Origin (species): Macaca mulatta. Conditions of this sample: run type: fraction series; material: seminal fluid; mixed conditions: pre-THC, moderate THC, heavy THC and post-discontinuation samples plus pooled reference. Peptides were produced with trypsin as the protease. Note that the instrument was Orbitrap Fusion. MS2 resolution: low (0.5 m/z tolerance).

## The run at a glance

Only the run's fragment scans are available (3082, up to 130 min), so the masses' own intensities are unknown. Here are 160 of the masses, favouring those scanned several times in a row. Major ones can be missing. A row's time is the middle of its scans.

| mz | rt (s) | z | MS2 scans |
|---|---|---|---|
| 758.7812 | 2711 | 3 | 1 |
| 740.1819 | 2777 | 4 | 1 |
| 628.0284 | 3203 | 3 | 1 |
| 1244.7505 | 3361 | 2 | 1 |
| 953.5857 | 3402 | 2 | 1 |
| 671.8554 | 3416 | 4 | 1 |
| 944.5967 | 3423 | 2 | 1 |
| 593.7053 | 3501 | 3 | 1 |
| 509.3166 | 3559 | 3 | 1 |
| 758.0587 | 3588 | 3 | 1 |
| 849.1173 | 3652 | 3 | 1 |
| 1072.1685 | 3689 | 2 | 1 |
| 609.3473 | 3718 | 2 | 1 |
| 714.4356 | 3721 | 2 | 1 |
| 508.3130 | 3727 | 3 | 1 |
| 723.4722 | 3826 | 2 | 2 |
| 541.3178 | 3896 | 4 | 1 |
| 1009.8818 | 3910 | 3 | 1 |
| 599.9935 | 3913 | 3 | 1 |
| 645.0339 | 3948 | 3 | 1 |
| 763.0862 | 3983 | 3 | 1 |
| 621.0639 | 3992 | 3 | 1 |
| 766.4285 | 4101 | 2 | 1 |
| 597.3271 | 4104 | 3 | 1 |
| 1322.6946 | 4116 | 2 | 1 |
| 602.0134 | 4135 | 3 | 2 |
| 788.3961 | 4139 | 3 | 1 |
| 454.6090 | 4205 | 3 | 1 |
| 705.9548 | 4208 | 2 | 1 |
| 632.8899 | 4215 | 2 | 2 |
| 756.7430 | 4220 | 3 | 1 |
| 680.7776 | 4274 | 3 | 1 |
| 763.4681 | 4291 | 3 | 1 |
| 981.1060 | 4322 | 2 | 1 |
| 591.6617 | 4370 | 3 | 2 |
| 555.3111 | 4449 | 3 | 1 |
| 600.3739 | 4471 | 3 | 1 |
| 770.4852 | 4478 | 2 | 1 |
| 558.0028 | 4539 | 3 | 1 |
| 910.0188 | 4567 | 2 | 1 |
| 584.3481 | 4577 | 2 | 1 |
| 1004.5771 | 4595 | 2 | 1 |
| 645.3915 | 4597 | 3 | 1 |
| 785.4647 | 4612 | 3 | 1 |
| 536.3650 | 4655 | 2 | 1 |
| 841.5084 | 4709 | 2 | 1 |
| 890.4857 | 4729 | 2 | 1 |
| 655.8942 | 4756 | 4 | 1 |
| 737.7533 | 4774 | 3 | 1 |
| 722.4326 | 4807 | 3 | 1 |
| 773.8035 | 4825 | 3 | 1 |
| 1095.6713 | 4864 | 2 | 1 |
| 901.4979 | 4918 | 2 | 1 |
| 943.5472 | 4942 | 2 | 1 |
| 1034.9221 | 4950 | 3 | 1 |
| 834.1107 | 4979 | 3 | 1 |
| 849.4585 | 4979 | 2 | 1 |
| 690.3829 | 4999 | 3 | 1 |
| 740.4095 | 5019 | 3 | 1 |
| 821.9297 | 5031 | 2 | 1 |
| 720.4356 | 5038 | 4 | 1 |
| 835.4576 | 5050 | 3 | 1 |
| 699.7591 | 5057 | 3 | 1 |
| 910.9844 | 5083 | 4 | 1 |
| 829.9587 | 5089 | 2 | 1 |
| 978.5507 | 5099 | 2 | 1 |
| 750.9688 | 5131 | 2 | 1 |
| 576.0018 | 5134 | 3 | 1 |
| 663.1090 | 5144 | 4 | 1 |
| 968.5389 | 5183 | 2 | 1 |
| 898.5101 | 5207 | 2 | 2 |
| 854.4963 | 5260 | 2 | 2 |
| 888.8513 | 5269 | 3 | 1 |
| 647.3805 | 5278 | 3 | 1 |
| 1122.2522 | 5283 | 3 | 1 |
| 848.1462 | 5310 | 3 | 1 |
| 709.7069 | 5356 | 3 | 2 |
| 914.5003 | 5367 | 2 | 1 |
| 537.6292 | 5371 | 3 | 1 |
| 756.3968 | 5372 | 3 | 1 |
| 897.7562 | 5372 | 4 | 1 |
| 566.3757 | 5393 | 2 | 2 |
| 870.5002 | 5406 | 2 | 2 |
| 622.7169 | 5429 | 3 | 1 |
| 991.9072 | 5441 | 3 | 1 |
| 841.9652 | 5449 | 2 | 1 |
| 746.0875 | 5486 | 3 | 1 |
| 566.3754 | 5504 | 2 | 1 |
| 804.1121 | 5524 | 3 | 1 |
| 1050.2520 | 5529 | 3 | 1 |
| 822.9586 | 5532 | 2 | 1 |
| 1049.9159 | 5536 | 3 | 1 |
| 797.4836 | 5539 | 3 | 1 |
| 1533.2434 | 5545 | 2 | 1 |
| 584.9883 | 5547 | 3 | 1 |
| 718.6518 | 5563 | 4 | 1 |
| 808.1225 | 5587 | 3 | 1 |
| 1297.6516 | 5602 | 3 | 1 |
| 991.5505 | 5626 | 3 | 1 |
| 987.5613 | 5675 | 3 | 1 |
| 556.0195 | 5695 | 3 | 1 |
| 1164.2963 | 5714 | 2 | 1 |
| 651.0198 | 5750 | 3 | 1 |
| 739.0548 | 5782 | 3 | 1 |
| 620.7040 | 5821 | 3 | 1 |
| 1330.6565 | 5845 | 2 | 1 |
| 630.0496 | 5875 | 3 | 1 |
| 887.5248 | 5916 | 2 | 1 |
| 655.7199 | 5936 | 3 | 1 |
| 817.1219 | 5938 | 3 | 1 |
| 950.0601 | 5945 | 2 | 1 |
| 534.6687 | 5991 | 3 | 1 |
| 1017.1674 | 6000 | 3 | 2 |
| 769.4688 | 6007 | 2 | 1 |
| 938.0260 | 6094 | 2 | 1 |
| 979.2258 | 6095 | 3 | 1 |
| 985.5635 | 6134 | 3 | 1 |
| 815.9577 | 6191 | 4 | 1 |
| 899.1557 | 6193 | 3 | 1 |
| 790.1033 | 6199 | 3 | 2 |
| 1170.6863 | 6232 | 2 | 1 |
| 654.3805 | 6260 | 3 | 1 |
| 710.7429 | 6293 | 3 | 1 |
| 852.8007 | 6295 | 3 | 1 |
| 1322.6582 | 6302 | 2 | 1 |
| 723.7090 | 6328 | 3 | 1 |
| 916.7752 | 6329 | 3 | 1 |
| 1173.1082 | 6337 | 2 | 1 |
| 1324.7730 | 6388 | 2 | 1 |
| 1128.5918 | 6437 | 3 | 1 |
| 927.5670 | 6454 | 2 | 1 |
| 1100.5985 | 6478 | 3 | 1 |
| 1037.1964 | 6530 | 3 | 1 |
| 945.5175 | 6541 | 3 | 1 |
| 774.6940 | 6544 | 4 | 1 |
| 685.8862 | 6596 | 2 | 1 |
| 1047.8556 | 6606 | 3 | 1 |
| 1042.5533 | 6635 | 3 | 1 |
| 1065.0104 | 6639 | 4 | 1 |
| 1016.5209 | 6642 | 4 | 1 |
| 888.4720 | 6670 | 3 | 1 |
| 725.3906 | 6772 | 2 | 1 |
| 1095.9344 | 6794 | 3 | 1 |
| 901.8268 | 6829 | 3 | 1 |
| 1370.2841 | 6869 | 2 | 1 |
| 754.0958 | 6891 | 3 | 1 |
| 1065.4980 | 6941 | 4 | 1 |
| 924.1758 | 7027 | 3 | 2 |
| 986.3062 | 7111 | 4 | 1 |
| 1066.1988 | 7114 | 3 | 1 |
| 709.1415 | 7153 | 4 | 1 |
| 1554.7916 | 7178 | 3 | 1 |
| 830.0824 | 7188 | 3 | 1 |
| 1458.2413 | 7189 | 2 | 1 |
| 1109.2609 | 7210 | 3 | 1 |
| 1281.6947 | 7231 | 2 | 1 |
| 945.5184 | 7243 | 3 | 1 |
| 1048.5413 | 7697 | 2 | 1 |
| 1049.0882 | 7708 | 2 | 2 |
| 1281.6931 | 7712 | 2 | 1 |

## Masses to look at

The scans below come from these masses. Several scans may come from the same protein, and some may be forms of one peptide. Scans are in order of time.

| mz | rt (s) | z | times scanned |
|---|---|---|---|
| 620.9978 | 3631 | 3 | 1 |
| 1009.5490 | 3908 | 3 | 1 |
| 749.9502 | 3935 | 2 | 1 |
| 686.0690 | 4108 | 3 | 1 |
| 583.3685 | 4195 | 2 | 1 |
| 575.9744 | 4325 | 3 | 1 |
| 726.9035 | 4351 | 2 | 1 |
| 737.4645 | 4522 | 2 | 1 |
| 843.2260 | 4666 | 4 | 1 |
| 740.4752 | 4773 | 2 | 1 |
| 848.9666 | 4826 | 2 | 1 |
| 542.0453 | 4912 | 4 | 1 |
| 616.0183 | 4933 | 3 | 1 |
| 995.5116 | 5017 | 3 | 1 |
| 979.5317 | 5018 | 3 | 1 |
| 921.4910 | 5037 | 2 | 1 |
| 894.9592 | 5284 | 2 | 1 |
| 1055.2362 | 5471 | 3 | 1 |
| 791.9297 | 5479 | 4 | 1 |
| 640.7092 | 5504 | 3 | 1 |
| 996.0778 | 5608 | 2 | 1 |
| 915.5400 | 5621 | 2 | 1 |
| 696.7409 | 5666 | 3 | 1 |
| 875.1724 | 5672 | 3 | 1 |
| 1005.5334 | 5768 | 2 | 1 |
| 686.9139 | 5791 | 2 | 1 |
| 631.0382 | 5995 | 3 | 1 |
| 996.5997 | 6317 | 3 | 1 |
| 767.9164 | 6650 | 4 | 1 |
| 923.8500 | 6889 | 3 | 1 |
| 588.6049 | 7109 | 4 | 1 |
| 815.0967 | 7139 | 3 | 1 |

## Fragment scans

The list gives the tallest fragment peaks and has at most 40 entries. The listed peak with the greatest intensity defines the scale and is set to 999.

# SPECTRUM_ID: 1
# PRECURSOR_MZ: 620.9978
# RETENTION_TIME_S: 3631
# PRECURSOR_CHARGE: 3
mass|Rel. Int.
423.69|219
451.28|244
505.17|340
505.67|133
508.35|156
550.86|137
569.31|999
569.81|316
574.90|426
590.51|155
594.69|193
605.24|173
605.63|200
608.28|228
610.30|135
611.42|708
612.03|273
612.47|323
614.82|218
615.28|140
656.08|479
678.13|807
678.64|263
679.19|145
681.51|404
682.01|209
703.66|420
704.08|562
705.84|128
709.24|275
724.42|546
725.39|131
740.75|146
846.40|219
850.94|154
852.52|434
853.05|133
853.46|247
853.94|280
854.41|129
Suggested sequence: [+304.2071]-FPC[+57.0215]HYQIC[+57.0215]K[+304.2071] - almost certain, 99%
Protein: Post-GPI attachment to proteins 6 (PGAP6, F7CD90)
Identified fragments: 569.31 = b(6)++, 611.42 = y(2), 724.42 = y(3), 852.52 = y(4), 505.17 = b(5)++, 451.28 = y(1), 423.69 = b(4)++, 846.40 = b(4), 508.35 = y(5)++, 615.28 = p-H2O+++, 725.39 = y(3) 13C, 705.84 = b(8)++ or y(8)++

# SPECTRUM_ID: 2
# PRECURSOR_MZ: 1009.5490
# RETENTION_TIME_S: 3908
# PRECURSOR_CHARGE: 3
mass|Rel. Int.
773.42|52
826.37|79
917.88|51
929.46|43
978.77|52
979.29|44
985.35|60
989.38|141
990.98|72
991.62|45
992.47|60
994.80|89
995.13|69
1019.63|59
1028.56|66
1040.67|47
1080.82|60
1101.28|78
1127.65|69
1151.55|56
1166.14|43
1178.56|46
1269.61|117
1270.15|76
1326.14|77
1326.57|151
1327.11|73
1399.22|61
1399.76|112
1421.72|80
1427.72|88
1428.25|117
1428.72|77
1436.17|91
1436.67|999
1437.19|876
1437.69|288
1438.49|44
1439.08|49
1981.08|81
Suggested sequence: [+304.2071]-AIGGGLSSVGGGSSTIK[+304.2071]YTTTSSSSR - highly likely, 90%
Protein: Cytokeratin-6A (EGK_03678, G7N721)
Identified fragments: 1326.57 = y(25)++, 989.38 = y(9), 1269.61 = y(24)++, 1981.08 = y(17), 1421.72 = y(10), 826.37 = y(8), 1101.28 = b(18)++, 990.98 = y(17)++, 1127.65 = y(20)++, 1028.56 = b(9)-H2O, 1019.63 = b(17)++, 1151.55 = b(19)++, 773.42 = b(6), 1040.67 = y(18)++, 929.46 = b(8)-H2O

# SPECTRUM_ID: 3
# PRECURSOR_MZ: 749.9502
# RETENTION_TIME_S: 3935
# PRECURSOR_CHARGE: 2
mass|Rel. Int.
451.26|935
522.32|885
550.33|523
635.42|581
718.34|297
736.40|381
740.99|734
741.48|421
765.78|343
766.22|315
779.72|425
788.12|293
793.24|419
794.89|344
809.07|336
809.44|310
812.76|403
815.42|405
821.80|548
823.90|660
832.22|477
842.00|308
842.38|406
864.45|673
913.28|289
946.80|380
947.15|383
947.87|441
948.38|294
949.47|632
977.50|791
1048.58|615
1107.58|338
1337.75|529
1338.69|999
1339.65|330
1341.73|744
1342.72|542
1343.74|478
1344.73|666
Suggested sequence: [+304.2071]-SSAWQLAK[+304.2071] - almost certain, 99%
Protein: BPI fold containing family A member 2 (BPIFA2, A0A5F7ZW96)
Identified fragments: 451.26 = y(1) or a(2), 522.32 = y(2) or a(3), 977.50 = b(6), 740.99 = p-H2O++, 864.45 = b(5), 949.47 = y(5), 1048.58 = b(7), 635.42 = y(3), 550.33 = b(3), 736.40 = b(4), 1107.58 = y(7), 718.34 = b(4)-H2O

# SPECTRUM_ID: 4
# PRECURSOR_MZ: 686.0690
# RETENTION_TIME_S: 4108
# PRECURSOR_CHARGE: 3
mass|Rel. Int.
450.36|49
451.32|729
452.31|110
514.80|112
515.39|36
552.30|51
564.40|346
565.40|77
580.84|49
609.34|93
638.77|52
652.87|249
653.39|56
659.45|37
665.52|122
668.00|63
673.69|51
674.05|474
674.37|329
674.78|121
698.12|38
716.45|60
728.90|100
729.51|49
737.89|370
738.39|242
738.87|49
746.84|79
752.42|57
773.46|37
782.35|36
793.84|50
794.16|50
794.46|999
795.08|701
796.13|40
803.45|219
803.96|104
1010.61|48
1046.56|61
Against scan 2, the neutral mass is about 970.44 Da lighter. The peaks in common include that scan's b(6). Shifted by that mass: scan 2's y(10) to 451.32 (y(1) here), y(17) to 1010.61 (y(8) here).
Suggested sequence: [+304.2071]-AIGGGLSSVGGGSSTIK[+304.2071] - highly likely, 90%
Protein: Cytokeratin-6A (EGK_03678, G7N721)
Identified fragments: 794.46 = b(16)-H2O++, 451.32 = y(1), 737.89 = b(15)-H2O++, 564.40 = y(2), 652.87 = b(13)++, 803.45 = b(16)++, 665.52 = y(3), 514.80 = b(9)-H2O++, 452.31 = y(1) 13C, 609.34 = b(12)++, 565.40 = y(2) 13C, 1046.56 = b(9), 752.42 = y(4), 552.30 = b(10)++, 580.84 = b(11)++, 1010.61 = y(8), 773.46 = b(6)

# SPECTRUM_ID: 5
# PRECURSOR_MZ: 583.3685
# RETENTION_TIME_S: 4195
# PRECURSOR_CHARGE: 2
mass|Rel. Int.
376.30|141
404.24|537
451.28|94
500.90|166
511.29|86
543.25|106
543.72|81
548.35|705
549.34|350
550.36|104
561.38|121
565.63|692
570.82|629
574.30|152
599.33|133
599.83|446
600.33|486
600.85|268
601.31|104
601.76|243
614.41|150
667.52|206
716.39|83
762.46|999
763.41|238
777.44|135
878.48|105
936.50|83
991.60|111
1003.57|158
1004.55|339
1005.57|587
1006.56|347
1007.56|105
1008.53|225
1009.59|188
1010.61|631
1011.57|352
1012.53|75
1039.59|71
Suggested sequence: [+304.2071]-VPLYTLR - almost certain, 99%
Protein: Nudix hydrolase 16 (LOC717946, A0A1D5QY31)
Identified fragments: 762.46 = y(6), 404.24 = b(1), 763.41 = y(6) 13C, 574.30 = p-H2O++, 614.41 = b(3), 376.30 = a(1), 777.44 = b(4), 991.60 = b(6), 878.48 = b(5)

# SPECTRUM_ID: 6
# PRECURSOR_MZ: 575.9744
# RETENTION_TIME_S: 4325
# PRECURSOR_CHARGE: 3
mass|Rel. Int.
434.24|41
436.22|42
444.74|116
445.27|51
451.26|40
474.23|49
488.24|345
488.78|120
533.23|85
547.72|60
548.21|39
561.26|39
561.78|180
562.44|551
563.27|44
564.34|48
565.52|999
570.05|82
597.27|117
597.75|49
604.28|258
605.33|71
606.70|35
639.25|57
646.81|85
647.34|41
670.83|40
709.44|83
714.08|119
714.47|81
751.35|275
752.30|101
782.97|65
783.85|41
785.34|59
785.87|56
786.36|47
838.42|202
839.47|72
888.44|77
Suggested sequence: [+304.2071]-SAVFEHFAVMQR - almost certain, 99%
Protein: Vitronectin (EGK_08321, G7NGJ1)
Identified fragments: 488.24 = b(6)++, 751.35 = y(6), 604.28 = y(5), 838.42 = b(5), 561.78 = b(7)++, 597.27 = b(8)++, 444.74 = y(7)++, 752.30 = y(6) 13C, 646.81 = b(9)++, 533.23 = y(4), 709.44 = b(4), 570.05 = p-H2O+++, 888.44 = y(7), 839.47 = b(5) 13C, 605.33 = y(5) 13C, 434.24 = y(3)

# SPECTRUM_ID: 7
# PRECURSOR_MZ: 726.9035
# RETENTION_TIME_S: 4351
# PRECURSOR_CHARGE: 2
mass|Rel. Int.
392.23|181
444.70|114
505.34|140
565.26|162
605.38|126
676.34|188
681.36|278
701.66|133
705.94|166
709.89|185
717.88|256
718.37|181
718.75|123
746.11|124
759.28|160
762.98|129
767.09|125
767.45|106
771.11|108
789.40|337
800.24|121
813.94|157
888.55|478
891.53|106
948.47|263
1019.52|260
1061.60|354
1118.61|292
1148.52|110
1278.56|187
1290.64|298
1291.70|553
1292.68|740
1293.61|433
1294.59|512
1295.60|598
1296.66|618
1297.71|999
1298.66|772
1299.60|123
Suggested sequence: [+304.2071]-SLGNIVMVC[+57.0215]R - almost certain, 99%
Protein: Complement factor H (CFH, H9H3P6)
Identified fragments: 888.55 = b(6), 1061.60 = y(9), 789.40 = b(5), 1118.61 = b(8), 948.47 = y(8), 1019.52 = b(7), 717.88 = p-H2O++, 676.34 = b(4), 1278.56 = b(9), 392.23 = b(1), 565.26 = y(4), 505.34 = b(2), 891.53 = y(7)

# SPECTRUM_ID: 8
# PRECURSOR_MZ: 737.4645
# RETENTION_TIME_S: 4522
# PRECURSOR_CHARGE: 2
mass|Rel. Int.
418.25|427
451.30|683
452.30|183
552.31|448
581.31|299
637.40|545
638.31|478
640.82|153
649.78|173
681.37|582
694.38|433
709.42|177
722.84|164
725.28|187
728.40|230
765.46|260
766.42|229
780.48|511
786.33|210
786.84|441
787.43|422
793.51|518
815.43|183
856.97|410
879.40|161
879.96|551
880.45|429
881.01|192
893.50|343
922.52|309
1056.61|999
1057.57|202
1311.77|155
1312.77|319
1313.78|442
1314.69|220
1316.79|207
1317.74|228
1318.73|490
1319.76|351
Suggested sequence: [+304.2071]-IYLVETK[+304.2071] - almost certain, 99%
Protein: Low-density lipoprotein receptor-related protein 2 (LRP2, A0A5F8ALS4)
Identified fragments: 1056.61 = y(6), 451.30 = y(1), 681.37 = y(3), 793.51 = b(4), 780.48 = y(4), 552.31 = y(2), 694.38 = b(3), 418.25 = b(1), 893.50 = y(5), 922.52 = b(5), 581.31 = b(2), 765.46 = a(4), 728.40 = p-H2O++, 1057.57 = y(6) 13C, 452.30 = y(1) 13C

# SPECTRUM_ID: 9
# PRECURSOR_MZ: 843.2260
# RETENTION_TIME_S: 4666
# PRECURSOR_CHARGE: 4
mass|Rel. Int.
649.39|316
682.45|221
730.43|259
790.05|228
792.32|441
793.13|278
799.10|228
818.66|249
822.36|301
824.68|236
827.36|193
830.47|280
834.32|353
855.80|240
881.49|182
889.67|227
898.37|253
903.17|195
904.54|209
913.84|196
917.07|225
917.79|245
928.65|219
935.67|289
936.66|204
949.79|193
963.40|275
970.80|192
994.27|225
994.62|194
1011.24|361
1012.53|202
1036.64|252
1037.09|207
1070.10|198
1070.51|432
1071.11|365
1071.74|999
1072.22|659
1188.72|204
Suggested sequence: [+304.2071]-TDC[+57.0215]LSLPSFENAK[+304.2071]PMGEK[+304.2071]K[+304.2071] as its M+1 isotope - about even, 45%
Protein: Complement factor H (CFH, H9H3P6), if the peptide is right
Identified fragments: 649.39 = y(6)++, 830.47 = y(14)+++, 1036.64 = b(13)++, 1012.53 = y(3), 994.62 = b(6) or y(3)-H2O, 881.49 = b(5)

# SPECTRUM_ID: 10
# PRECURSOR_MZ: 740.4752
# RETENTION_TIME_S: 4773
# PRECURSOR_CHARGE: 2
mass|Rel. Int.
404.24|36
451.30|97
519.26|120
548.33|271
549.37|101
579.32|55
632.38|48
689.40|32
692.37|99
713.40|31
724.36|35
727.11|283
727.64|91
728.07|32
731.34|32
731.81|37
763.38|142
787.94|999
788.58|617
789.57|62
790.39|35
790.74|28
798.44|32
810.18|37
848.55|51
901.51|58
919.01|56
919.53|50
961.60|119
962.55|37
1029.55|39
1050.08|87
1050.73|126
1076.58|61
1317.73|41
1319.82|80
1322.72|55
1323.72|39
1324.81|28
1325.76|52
Suggested sequence: [+304.2071]-VDLGVLQK[+304.2071] - almost certain, 99%
Protein: BPI fold containing family A member 2 (BPIFA2, A0A5F7ZW96)
Identified fragments: 788.58 = b(5), 519.26 = b(2), 961.60 = y(6), 692.37 = y(3), 451.30 = y(1), 789.57 = b(5) 13C, 1076.58 = y(7), 901.51 = b(6), 579.32 = y(2), 848.55 = y(5), 632.38 = b(3), 1029.55 = b(7), 962.55 = y(6) 13C, 404.24 = b(1), 731.34 = p-H2O++, 689.40 = b(4)

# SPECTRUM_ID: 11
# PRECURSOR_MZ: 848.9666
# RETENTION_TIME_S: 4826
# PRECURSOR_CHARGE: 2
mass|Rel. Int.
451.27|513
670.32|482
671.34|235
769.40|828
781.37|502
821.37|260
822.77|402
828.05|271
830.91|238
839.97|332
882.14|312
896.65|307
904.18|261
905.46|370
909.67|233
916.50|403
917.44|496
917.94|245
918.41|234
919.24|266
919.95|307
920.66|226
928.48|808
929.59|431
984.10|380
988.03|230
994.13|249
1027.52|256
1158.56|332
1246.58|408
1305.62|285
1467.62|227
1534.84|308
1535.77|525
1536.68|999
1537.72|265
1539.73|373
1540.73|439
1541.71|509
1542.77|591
Suggested sequence: [+304.2071]-SFMVFNSEK[+304.2071] - almost certain, 99%
Protein: N(4)-(Beta-N-acetylglucosaminyl)-L-asparaginase (AGA, H9EXP4)
Identified fragments: 769.40 = b(4), 928.48 = y(5), 451.27 = y(1), 781.37 = y(4), 670.32 = b(3), 929.59 = y(5) 13C, 1246.58 = b(8), 916.50 = b(5), 839.97 = p-H2O++, 1158.56 = y(7), 1305.62 = y(8), 1027.52 = y(6), 671.34 = b(3) 13C

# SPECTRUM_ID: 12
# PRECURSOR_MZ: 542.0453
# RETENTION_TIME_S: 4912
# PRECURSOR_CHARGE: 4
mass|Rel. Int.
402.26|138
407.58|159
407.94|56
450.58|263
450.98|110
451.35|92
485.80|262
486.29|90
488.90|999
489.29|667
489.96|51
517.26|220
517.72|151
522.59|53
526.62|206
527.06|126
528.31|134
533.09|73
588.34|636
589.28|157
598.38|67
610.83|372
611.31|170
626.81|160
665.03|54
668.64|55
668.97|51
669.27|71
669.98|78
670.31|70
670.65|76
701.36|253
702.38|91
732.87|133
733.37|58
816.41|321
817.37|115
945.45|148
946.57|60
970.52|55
Suggested sequence: [+304.2071]-RFNTFIHEDIWNIR - almost certain, 99%
Protein: Ribonuclease 4 (RAB1, W0UVA6)
Identified fragments: 488.90 = b(9)+++, 588.34 = y(4), 610.83 = b(7)++, 816.41 = y(6), 450.58 = b(8)+++, 485.80 = b(5)++, 701.36 = y(5), 526.62 = b(10)+++, 626.81 = b(12)+++, 407.58 = b(7)+++, 589.28 = y(4) 13C, 945.45 = y(7), 402.26 = y(3), 732.87 = b(9)++, 817.37 = y(6) 13C, 702.38 = y(5) 13C, 598.38 = y(9)++, 946.57 = y(7) 13C, 970.52 = b(5)

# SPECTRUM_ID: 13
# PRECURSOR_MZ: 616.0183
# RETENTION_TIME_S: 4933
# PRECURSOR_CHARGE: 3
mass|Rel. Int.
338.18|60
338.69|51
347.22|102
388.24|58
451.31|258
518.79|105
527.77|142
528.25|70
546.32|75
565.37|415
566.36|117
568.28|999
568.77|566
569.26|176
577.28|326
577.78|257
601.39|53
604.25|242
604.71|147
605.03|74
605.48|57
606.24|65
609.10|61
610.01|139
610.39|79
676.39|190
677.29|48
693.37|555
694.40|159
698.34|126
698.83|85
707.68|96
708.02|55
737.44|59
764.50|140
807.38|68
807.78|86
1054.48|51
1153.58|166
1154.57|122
Suggested sequence: [+304.2071]-VFWTDTVQNK[+304.2071] - almost certain, 99%
Protein: Low-density lipoprotein receptor-related protein 2 (LRP2, A0A5F8ALS4)
Identified fragments: 568.28 = b(7)-H2O++, 693.37 = y(3), 565.37 = y(2), 577.28 = b(7)++, 451.31 = y(1), 676.39 = y(3)-NH3, 1153.58 = b(7), 694.40 = y(3) 13C, 527.77 = b(6)++, 610.01 = p-H2O+++, 698.34 = b(9)++, 1154.57 = b(7) 13C, 566.36 = y(2) 13C, 518.79 = b(6)-H2O++, 347.22 = y(3)++, 546.32 = y(7)-H2O++, 737.44 = b(3), 1054.48 = b(6), 677.29 = y(3)-NH3 13C

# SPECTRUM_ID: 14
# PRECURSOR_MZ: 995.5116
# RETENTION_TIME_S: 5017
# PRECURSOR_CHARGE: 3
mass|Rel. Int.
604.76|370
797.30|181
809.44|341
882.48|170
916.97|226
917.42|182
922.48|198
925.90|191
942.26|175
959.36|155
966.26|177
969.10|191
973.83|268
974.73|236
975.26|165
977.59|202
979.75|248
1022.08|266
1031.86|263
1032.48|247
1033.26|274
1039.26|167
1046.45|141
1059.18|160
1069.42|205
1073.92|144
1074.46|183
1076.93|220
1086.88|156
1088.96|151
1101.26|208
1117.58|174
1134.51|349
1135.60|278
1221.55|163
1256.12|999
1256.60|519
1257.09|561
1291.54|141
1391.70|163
Suggested sequence: [+304.2071]-VGPNSVQC[+57.0215]YHFGLSPDLPTC[+57.0215]K[+304.2071] - highly likely, 90%
Protein: Complement factor H (CFH, H9H3P6)
Identified fragments: 1134.51 = y(7), 809.44 = y(4), 1135.60 = y(7) 13C, 1031.86 = b(16)++, 916.97 = b(14)-H2O++, 922.48 = y(5), 925.90 = b(14)++, 797.30 = b(11)++, 1117.58 = y(7)-NH3, 882.48 = b(13)++, 1221.55 = y(8), 1391.70 = y(10), 1088.96 = b(17)++, 1291.54 = b(9)-H2O or y(20)++

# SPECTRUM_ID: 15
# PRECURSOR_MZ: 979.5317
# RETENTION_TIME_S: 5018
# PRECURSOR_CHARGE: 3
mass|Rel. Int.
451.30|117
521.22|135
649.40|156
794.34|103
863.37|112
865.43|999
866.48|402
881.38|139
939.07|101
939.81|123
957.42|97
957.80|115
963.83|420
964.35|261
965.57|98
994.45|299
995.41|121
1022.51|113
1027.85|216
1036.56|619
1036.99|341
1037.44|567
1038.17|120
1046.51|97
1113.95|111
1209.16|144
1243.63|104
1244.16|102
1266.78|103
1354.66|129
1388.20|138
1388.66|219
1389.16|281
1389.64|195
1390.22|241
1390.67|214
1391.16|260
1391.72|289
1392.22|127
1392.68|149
Suggested sequence: [+304.2071]-TDC[+57.0215]LSLPSFENAK[+304.2071]PMGEK[+304.2071] - highly likely, 90%
Protein: Complement factor H (CFH, H9H3P6)
Identified fragments: 865.43 = y(5), 1036.56 = b(13)++, 866.48 = y(5) 13C, 994.45 = b(6), 649.40 = y(6)++, 881.38 = b(5), 521.22 = b(2), 995.41 = b(6) 13C, 451.30 = y(1), 863.37 = b(5)-H2O, 1243.63 = b(17)++, 794.34 = b(4)

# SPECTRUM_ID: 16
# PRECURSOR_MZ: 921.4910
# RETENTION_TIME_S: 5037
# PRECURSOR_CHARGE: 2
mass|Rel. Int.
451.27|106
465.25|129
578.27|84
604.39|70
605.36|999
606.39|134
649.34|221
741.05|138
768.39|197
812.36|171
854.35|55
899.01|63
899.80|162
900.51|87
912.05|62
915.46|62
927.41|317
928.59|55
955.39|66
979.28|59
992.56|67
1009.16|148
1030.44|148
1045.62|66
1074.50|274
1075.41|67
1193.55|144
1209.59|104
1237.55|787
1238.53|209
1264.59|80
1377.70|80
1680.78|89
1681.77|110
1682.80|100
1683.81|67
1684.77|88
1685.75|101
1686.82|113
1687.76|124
Suggested sequence: [+304.2071]-C[+57.0215]LAYDFYPGK[+304.2071] - almost certain, 99%
Protein: Zinc-alpha-2-glycoprotein (AZGP1, F6YWS9)
Identified fragments: 605.36 = y(3), 1237.55 = b(7), 927.41 = b(5), 1074.50 = b(6), 649.34 = b(3), 1238.53 = b(7) 13C, 768.39 = y(4), 812.36 = b(4), 1030.44 = y(6), 1193.55 = y(7), 606.39 = y(3) 13C, 465.25 = b(1), 451.27 = y(1), 1209.59 = a(7), 578.27 = b(2), 1377.70 = y(9), 1264.59 = y(8), 1075.41 = b(6) 13C, 915.46 = y(5), 928.59 = b(5) 13C

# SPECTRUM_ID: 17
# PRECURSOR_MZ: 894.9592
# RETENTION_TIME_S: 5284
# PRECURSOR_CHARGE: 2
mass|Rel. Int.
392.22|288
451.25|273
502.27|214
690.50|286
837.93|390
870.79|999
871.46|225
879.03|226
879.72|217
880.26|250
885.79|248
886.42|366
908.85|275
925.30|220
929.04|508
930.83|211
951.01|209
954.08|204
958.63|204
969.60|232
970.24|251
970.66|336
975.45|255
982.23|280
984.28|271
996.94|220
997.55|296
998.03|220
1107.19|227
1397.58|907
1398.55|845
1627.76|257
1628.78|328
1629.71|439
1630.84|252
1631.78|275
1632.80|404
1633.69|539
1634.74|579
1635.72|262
Suggested sequence: [+304.2071]-SPFC[+57.0215]LTNYPVMR - highly likely, 90%
Protein: Post-GPI attachment to proteins 6 (PGAP6, F7CD90)
Identified fragments: 1397.58 = y(11), 1398.55 = y(11) 13C, 886.42 = p-H2O++, 392.22 = b(1), 690.50 = y(11)-H2O++, 975.45 = y(8)-H2O, 880.26 = y(7), 502.27 = y(4)

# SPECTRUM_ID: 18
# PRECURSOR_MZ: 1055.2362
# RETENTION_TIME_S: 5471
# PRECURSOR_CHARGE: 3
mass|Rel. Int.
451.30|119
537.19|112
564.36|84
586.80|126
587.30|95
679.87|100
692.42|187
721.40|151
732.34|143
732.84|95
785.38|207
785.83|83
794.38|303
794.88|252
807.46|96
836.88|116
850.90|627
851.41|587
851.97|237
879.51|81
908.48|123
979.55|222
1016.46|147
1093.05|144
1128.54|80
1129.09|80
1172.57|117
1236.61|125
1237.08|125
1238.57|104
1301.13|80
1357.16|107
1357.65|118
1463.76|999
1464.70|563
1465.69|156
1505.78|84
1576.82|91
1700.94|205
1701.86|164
Suggested sequence: [+304.2071]-SITC[+57.0215]IHGVWTQLPQC[+57.0215]VATDQLK[+304.2071] - almost certain, 99%
Protein: Complement factor H (CFH, H9H3P6)
Identified fragments: 1463.76 = y(10), 850.90 = b(12)++, 1464.70 = y(10) 13C, 794.38 = b(11)++, 979.55 = y(6), 785.38 = b(11)-H2O++, 1700.94 = b(12), 692.42 = y(3), 1701.86 = b(12) 13C, 1016.46 = b(6), 1093.05 = b(16)++, 732.34 = y(10)++, 586.80 = b(8)++, 1237.08 = b(19)++, 908.48 = y(5), 451.30 = y(1), 1357.65 = b(21)++, 1172.57 = b(8), 537.19 = b(7)++, 1238.57 = y(8), 679.87 = b(9)++, 807.46 = y(4), 1576.82 = y(11), 564.36 = y(2), 879.51 = b(5), 1301.13 = b(20)++, 1128.54 = b(17)++

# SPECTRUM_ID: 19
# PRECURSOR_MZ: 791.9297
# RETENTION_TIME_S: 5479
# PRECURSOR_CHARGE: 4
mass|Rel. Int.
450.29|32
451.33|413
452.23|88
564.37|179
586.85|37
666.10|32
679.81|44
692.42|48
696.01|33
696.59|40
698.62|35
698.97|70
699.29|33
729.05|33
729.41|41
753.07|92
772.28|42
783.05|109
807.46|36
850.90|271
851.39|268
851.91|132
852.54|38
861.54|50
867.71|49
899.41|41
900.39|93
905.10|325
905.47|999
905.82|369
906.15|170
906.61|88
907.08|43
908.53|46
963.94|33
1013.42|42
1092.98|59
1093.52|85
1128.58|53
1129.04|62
Suggested sequence: [+304.2071]-SITC[+57.0215]IHGVWTQLPQC[+57.0215]VATDQLK[+304.2071] as its M+1 isotope - almost certain, 98%
Protein: Complement factor H (CFH, H9H3P6)
Identified fragments: 451.33 = y(1), 850.90 = b(12)++, 564.37 = y(2), 452.23 = y(1) 13C, 1093.52 = b(16)++, 1128.58 = b(17)++, 861.54 = b(5)-H2O, 692.42 = y(3), 908.53 = y(5), 679.81 = b(9)++, 899.41 = b(13)++, 586.85 = b(8)++, 807.46 = y(4)

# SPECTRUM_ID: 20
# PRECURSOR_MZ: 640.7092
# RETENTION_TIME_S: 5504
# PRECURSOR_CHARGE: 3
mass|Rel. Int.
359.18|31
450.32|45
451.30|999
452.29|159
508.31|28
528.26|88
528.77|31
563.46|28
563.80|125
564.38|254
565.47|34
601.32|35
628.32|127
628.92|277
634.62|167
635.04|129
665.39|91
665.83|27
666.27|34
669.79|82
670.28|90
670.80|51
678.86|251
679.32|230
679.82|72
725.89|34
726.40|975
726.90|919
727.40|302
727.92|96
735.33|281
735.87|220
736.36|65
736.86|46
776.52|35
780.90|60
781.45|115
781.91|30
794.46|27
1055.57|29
Suggested sequence: [+304.2071]-QQSFFLAETLK[+304.2071] - almost certain, 99%
Protein: alpha-1,2-Mannosidase (MAN1A1, F6YY29)
Identified fragments: 451.30 = y(1), 726.40 = b(10)-H2O++, 735.33 = b(10)++ or y(10)-H2O++, 564.38 = y(2), 678.86 = b(9)++, 452.29 = y(1) 13C, 635.04 = p-H2O+++, 665.39 = y(3), 528.26 = b(6)++, 669.79 = b(9)-H2O++, 776.52 = y(4)-H2O, 565.47 = y(2) 13C, 1055.57 = b(6), 563.46 = y(7)++, 794.46 = y(4)

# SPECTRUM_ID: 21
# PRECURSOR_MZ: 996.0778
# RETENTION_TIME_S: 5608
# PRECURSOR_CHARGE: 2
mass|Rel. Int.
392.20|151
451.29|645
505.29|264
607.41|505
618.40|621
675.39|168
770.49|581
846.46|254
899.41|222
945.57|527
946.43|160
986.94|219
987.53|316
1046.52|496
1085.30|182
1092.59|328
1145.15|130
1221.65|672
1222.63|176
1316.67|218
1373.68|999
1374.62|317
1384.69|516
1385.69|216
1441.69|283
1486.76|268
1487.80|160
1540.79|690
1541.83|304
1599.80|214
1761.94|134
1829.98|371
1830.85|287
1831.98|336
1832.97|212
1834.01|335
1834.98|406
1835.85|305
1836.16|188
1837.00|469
Suggested sequence: [+304.2071]-SLIGGNVFEYGVK[+304.2071] - almost certain, 99%
Protein: Complement factor H (CFH, H9H3P6)
Identified fragments: 1373.68 = y(10), 1540.79 = b(12), 1221.65 = b(9), 451.29 = y(1), 618.40 = b(3), 770.49 = y(4), 945.57 = b(7), 1384.69 = b(10), 607.41 = y(3), 1046.52 = y(6), 1092.59 = b(8), 1374.62 = y(10) 13C, 1541.83 = b(12) 13C, 1441.69 = b(11), 1486.76 = y(11), 505.29 = b(2), 846.46 = b(6), 899.41 = y(5), 986.94 = p-H2O++, 1316.67 = y(9), 1385.69 = b(10) 13C, 1599.80 = y(12), 1222.63 = b(9) 13C, 675.39 = b(4), 946.43 = b(7) 13C, 1487.80 = y(11) 13C, 392.20 = b(1)

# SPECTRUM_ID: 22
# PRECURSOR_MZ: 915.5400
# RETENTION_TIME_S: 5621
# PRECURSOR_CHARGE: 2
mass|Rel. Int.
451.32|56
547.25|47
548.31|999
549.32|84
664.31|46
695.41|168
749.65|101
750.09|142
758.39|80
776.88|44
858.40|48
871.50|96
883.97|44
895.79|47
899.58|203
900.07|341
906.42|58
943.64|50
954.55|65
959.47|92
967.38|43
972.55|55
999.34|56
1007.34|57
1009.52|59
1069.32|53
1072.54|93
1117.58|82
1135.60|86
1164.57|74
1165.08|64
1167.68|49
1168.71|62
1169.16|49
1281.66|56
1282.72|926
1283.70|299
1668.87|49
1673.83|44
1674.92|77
Suggested sequence: [+304.2071]-AGDPILTYFPK[+304.2071] - almost certain, 99%
Protein: Uncharacterized protein (EGK_19923, G7N2M1)
Identified fragments: 548.31 = y(2) or b(3), 1282.72 = y(8), 1283.70 = y(8) 13C, 695.41 = y(3), 871.50 = b(6), 1072.54 = y(6), 959.47 = y(5), 1135.60 = b(8), 1117.58 = b(8)-H2O, 758.39 = b(5), 954.55 = b(7)-H2O, 1168.71 = y(7)-NH3, 906.42 = p-H2O++, 451.32 = y(1), 972.55 = b(7), 1167.68 = y(7)-H2O, 858.40 = y(4)

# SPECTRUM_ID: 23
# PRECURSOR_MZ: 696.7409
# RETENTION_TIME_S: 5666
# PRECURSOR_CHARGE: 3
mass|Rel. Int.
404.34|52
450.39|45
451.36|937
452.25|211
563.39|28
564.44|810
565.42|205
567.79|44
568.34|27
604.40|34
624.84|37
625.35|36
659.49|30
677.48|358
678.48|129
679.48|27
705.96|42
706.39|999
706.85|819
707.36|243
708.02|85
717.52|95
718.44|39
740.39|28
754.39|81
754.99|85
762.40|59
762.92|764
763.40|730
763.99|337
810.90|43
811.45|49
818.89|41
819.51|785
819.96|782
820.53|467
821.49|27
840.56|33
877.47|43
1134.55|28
Suggested sequence: [+304.2071]-VSLLC[+57.0215]QENYLIK[+304.2071] - almost certain, 99%
Protein: Complement factor H (CFH, H9H3P6)
Identified fragments: 706.39 = b(9)++, 451.36 = y(1), 564.44 = y(2), 819.51 = b(11)++, 762.92 = b(10)++, 677.48 = y(3), 452.25 = y(1) 13C, 565.42 = y(2) 13C, 678.48 = y(3) 13C, 717.52 = b(4), 754.39 = b(10)-H2O++ or b(10)-NH3++, 404.34 = b(1), 567.79 = b(7)++, 877.47 = b(5), 718.44 = b(4) 13C, 624.84 = b(8)++, 604.40 = b(3), 840.56 = y(4), 659.49 = y(3)-H2O, 1134.55 = b(7)

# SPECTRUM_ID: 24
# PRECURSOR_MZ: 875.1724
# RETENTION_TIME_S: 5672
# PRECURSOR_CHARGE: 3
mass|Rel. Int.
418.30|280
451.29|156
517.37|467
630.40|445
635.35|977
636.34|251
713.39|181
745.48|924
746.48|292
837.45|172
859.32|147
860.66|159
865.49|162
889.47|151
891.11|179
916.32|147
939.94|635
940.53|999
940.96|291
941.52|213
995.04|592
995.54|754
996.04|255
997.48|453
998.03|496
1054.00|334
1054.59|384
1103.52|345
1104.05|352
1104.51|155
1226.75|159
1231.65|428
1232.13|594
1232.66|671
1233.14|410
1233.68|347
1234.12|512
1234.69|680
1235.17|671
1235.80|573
Suggested sequence: [+304.2071]-LVIN[+0.9840]GSPITIFQERDPSK[+304.2071] - highly likely, 85%
Protein: Glyceraldehyde-3-phosphate dehydrogenase (GAPDH, I2CWU4)
Identified fragments: 635.35 = y(3), 745.48 = b(4), 995.54 = b(15)++, 939.94 = y(14)++, 517.37 = b(2), 997.48 = y(15)++, 630.40 = b(3), 1104.05 = y(17)++, 1054.00 = y(16)++, 746.48 = b(4) 13C, 418.30 = b(1), 636.34 = y(3) 13C, 451.29 = y(1), 889.47 = b(6)

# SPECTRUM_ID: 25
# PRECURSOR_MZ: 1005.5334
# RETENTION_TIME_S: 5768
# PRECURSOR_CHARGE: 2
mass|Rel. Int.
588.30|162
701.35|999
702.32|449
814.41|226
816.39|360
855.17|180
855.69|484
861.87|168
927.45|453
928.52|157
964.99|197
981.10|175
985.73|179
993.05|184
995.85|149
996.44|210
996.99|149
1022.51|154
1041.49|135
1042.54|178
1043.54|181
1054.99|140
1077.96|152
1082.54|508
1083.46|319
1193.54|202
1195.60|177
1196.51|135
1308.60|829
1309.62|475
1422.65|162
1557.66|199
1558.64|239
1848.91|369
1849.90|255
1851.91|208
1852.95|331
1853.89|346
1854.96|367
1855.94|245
Suggested sequence: [+304.2071]-FNTFIHEDIWNIR as its M+1 isotope - almost certain, 99%
Protein: Ribonuclease 4 (RAB1, W0UVA6)
Identified fragments: 701.35 = y(5), 1308.60 = b(8), 1082.54 = y(8), 1309.62 = b(8) 13C, 927.45 = b(5), 702.32 = y(5) 13C, 816.39 = y(6), 1083.46 = y(8) 13C, 1558.64 = y(12) 13C, 814.41 = b(4), 1193.54 = b(7), 1557.66 = y(12), 1195.60 = y(9), 588.30 = y(4), 928.52 = b(5) 13C, 996.99 = p-NH3++, 995.85 = p-H2O++, 1196.51 = y(9) 13C

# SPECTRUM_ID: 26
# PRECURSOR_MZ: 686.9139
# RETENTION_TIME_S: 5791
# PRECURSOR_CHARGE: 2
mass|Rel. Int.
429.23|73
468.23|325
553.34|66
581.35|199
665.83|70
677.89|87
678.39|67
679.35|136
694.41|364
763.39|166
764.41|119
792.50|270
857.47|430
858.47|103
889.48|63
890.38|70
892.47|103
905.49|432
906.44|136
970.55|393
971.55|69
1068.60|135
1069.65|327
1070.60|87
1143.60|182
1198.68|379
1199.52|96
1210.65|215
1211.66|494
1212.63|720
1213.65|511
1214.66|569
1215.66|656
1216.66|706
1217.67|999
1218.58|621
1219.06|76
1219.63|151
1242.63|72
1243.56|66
Suggested sequence: [+304.2071]-YILYLVER - almost certain, 99%
Protein: Ephrin-A1 (EFNA1, A0A5F8AJF3)
Identified fragments: 905.49 = y(7), 857.47 = b(4), 970.55 = b(5), 1198.68 = b(7), 694.41 = b(3), 1069.65 = b(6), 468.23 = b(1), 792.50 = y(6), 581.35 = b(2), 679.35 = y(5), 906.44 = y(7) 13C, 858.47 = b(4) 13C, 1199.52 = b(7) 13C, 677.89 = p-H2O++, 1070.60 = b(6) 13C, 971.55 = b(5) 13C, 553.34 = a(2)

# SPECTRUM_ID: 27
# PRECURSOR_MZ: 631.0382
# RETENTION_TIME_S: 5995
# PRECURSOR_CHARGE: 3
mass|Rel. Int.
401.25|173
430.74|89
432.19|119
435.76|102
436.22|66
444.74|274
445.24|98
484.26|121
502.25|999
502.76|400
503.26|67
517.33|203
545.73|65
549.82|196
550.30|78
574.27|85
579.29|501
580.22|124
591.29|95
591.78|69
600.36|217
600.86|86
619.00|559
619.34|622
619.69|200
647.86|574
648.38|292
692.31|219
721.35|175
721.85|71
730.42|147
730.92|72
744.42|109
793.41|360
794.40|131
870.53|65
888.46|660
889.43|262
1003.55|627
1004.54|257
Suggested sequence: [+304.2071]-LVINGSPITIFQER - almost certain, 99%
Protein: Glyceraldehyde-3-phosphate dehydrogenase (GAPDH, I2CWU4)
Identified fragments: 502.25 = y(8)++, 888.46 = b(6), 1003.55 = y(8), 647.86 = b(10)-H2O++, 579.29 = y(4), 793.41 = y(6), 444.74 = y(7)-H2O++ or b(6)++, 889.43 = b(6) 13C, 1004.54 = y(8) 13C, 692.31 = y(5), 600.36 = b(9)++, 517.33 = b(2), 549.82 = b(8)++, 730.42 = b(11)++, 580.22 = y(4) 13C, 484.26 = b(7)-H2O++, 432.19 = y(3), 744.42 = b(4), 591.29 = b(9)-H2O++, 574.27 = y(10)++, 545.73 = y(9)++, 870.53 = b(6)-H2O

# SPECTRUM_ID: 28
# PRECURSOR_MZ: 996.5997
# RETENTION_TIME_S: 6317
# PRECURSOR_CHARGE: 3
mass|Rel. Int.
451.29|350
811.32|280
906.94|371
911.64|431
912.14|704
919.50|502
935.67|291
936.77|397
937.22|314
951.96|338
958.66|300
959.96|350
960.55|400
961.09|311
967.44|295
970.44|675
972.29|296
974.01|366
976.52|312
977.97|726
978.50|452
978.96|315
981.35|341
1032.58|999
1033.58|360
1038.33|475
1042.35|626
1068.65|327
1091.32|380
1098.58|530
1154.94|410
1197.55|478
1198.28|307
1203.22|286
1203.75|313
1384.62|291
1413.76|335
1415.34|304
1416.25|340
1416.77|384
Suggested sequence: [+304.2071]-TSAELLLPIK[+304.2071]EDYIIEVK[+304.2071] as its M+1 isotope - about even, 40%
Protein: Contactin 3 (CNTN3, F7HRQ9), if the peptide is right
Identified fragments: 1032.58 = b(7), 977.97 = y(11)++, 1098.58 = b(14)++, 919.50 = b(6), 1154.94 = b(15)++, 960.55 = b(12)++, 1091.32 = y(13)++, 1033.58 = b(7) 13C, 451.29 = y(1), 1068.65 = y(6), 1203.22 = y(15)-H2O++

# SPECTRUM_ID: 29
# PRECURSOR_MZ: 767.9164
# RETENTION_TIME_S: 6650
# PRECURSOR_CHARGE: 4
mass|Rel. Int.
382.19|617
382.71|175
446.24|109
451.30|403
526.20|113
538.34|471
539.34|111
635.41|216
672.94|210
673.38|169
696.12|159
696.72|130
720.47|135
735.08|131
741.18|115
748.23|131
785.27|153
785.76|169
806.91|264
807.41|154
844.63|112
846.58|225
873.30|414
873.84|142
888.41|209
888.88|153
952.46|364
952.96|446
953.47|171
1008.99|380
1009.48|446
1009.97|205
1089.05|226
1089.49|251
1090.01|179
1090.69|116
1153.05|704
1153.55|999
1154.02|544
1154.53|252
Suggested sequence: [+304.2071]-YILYLVEREEYQLC[+57.0215]QPQSK[+304.2071] as its M+1 isotope - highly likely, 90%
Protein: Ephrin-A1 (EFNA1, A0A5F8AJF3)
Identified fragments: 1153.55 = b(15)++, 382.19 = y(4)++, 538.34 = y(2), 952.96 = b(12)++, 1009.48 = b(13)++, 451.30 = y(1), 806.91 = b(10)++, 1089.49 = b(14)++, 888.41 = b(11)++, 539.34 = y(2) 13C, 446.24 = y(5)++

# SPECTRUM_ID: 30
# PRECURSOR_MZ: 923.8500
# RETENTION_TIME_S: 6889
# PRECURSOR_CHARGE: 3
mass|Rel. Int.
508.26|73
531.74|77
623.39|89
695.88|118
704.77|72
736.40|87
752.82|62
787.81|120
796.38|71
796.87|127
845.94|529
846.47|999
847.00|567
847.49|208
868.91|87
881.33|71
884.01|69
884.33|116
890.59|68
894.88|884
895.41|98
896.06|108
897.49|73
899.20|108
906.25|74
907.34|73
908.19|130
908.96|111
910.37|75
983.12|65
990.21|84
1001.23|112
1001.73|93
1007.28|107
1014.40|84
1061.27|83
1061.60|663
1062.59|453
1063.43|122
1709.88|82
Suggested sequence: [+304.2071]-TPFSVGWQTVTTVPEVIDGK[+304.2071] - highly likely, 90%
Protein: Contactin 3 (CNTN3, F7HRQ9)
Identified fragments: 846.47 = y(13)++, 894.88 = b(14)-H2O++, 1061.60 = y(7), 1062.59 = y(7) 13C, 623.39 = y(3), 736.40 = y(4), 508.26 = y(2), 704.77 = b(10)++, 796.38 = b(12)-H2O++

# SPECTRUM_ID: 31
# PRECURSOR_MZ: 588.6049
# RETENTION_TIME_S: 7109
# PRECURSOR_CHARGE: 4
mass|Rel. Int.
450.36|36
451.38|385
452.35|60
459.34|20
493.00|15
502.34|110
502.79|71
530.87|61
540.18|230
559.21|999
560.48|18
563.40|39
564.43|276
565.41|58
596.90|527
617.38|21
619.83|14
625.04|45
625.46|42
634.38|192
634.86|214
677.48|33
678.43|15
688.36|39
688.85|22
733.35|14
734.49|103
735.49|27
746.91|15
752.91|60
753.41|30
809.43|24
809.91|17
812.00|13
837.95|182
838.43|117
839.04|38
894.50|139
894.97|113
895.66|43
Suggested sequence: [+304.2071]-LQAIEHELHELGLLK[+304.2071] - almost certain, 99%
Protein: Glutaminyl-peptide cyclotransferase (QPCT, G7N9U7)
Identified fragments: 559.21 = b(12)+++, 596.90 = b(13)+++, 451.38 = y(1), 564.43 = y(2), 540.18 = b(11)+++, 837.95 = b(12)++, 894.50 = b(13)++ or y(13)-H2O++, 502.34 = b(10)+++, 734.49 = y(4), 752.91 = b(10)++, 452.35 = y(1) 13C, 565.41 = y(2) 13C, 688.36 = b(9)++, 563.40 = b(7)++, 677.48 = y(3), 735.49 = y(4) 13C, 809.43 = b(11)++, 617.38 = b(3), 678.43 = y(3) 13C

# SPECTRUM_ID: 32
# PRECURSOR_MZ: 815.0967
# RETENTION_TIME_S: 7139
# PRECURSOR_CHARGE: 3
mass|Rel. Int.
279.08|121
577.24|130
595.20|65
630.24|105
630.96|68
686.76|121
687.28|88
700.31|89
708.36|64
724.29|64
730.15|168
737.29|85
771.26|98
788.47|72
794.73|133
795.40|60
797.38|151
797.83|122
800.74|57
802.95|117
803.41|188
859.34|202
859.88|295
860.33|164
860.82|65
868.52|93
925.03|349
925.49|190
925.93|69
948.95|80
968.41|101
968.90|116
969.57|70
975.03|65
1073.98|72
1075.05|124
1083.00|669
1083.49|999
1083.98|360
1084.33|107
Suggested sequence: [+304.2071]-LQADWVLEIDTFLSQTPY - about even, 60%
Protein: Glutaminyl-peptide cyclotransferase (QPCT, G7N9U7), if the peptide is right
Identified fragments: 1083.49 = b(16)++, 925.03 = b(13)++, 794.73 = b(11)++, 577.24 = y(5)-H2O, 279.08 = y(2), 686.76 = b(9)++, 968.90 = b(14)++, 868.52 = b(12)++, 1073.98 = b(16)-H2O++, 595.20 = y(5), 708.36 = y(6)

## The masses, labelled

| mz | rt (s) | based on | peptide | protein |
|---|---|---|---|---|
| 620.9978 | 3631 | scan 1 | [+304.2071]-FPC[+57.0215]HYQIC[+57.0215]K[+304.2071] | PGAP6 |
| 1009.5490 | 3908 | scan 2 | [+304.2071]-AIGGGLSSVGGGSSTIK[+304.2071]YTTTSSSSR | Cytokeratin-6A (G7N721) |
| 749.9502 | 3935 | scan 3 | [+304.2071]-SSAWQLAK[+304.2071] | BPIFA2 |
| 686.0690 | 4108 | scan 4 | [+304.2071]-AIGGGLSSVGGGSSTIK[+304.2071] | Cytokeratin-6A (G7N721) |
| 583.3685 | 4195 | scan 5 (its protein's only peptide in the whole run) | [+304.2071]-VPLYTLR | Nudix hydrolase 16 (A0A1D5QY31) (rests on one peptide) |
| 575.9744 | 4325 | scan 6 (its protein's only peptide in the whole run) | [+304.2071]-SAVFEHFAVMQR | Vitronectin (G7NGJ1) (rests on one peptide) |
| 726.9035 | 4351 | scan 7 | [+304.2071]-SLGNIVMVC[+57.0215]R | CFH |
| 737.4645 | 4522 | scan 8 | [+304.2071]-IYLVETK[+304.2071] | LRP2 |
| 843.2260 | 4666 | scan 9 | [+304.2071]-TDC[+57.0215]LSLPSFENAK[+304.2071]PMGEK[+304.2071]K[+304.2071] as its M+1 isotope (only a guess) | CFH, if the peptide is right |
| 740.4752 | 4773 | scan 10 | [+304.2071]-VDLGVLQK[+304.2071] | BPIFA2 |
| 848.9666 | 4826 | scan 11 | [+304.2071]-SFMVFNSEK[+304.2071] | AGA |
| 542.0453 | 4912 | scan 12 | [+304.2071]-RFNTFIHEDIWNIR | RAB1 |
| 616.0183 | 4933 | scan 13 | [+304.2071]-VFWTDTVQNK[+304.2071] | LRP2 |
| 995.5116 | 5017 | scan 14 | [+304.2071]-VGPNSVQC[+57.0215]YHFGLSPDLPTC[+57.0215]K[+304.2071] | CFH |
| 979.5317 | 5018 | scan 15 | [+304.2071]-TDC[+57.0215]LSLPSFENAK[+304.2071]PMGEK[+304.2071] | CFH |
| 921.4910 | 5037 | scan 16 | [+304.2071]-C[+57.0215]LAYDFYPGK[+304.2071] | AZGP1 |
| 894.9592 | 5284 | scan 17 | [+304.2071]-SPFC[+57.0215]LTNYPVMR | PGAP6 |
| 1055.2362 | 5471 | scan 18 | [+304.2071]-SITC[+57.0215]IHGVWTQLPQC[+57.0215]VATDQLK[+304.2071] | CFH |
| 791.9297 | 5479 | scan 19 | [+304.2071]-SITC[+57.0215]IHGVWTQLPQC[+57.0215]VATDQLK[+304.2071] as its M+1 isotope | CFH |
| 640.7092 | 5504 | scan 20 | [+304.2071]-QQSFFLAETLK[+304.2071] | MAN1A1 |
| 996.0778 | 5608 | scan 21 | [+304.2071]-SLIGGNVFEYGVK[+304.2071] | CFH |
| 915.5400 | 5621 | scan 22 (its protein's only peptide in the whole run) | [+304.2071]-AGDPILTYFPK[+304.2071] | Uncharacterized protein (G7N2M1) (rests on one peptide) |
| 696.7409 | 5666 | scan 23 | [+304.2071]-VSLLC[+57.0215]QENYLIK[+304.2071] | CFH |
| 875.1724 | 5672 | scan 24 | [+304.2071]-LVIN[+0.9840]GSPITIFQERDPSK[+304.2071] | GAPDH |
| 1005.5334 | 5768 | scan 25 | [+304.2071]-FNTFIHEDIWNIR as its M+1 isotope | RAB1 |
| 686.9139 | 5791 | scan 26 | [+304.2071]-YILYLVER | EFNA1 |
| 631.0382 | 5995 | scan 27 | [+304.2071]-LVINGSPITIFQER | GAPDH |
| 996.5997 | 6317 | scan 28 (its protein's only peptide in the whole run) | [+304.2071]-TSAELLLPIK[+304.2071]EDYIIEVK[+304.2071] as its M+1 isotope (only a guess) | CNTN3, if the peptide is right (rests on one peptide) |
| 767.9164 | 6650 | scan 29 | [+304.2071]-YILYLVEREEYQLC[+57.0215]QPQSK[+304.2071] as its M+1 isotope | EFNA1 |
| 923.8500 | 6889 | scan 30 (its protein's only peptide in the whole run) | [+304.2071]-TPFSVGWQTVTTVPEVIDGK[+304.2071] | CNTN3 (rests on one peptide) |
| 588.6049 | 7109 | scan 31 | [+304.2071]-LQAIEHELHELGLLK[+304.2071] | QPCT |
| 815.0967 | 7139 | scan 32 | [+304.2071]-LQADWVLEIDTFLSQTPY (uncertain) | QPCT, if the peptide is right |

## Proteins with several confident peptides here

- Scans 1 and 17: 2 peptides of Post-GPI attachment to proteins 6 (PGAP6, F7CD90). These scans cover residues 347-358 and 753-761 of its 771 residues.
- Scans 2 and 4: 2 peptides of Cytokeratin-6A (EGK_03678, G7N721). These scans cover residues 534-559 of its 564 residues.
- Scans 3 and 10: 2 peptides of BPI fold containing family A member 2 (BPIFA2, A0A5F7ZW96). These scans cover residues 60-75 of its 249 residues.
- Scans 7, 14, 15, 18, 19, 21 and 23: 6 peptides of Complement factor H (CFH, H9H3P6). These scans cover residues 58-67, 97-109, 604-624, 730-751, 835-846 and 987-1004 of its 1235 residues. Scan 9 may belong here too.
- Scans 8 and 13: 2 peptides of Low-density lipoprotein receptor-related protein 2 (LRP2, A0A5F8ALS4). These scans cover residues 438-447 and 481-487 of its 4660 residues.
- Scans 12 and 25: 2 peptides of Ribonuclease 4 (RAB1, W0UVA6). These scans cover residues 69-82 of its 147 residues.
- Scans 24 and 27: 2 peptides of Glyceraldehyde-3-phosphate dehydrogenase (GAPDH, I2CWU4). These scans cover residues 67-84 of its 335 residues.
- Scans 26 and 29: 2 peptides of Ephrin-A1 (EFNA1, A0A5F8AJF3). These scans cover residues 67-85 of its 205 residues.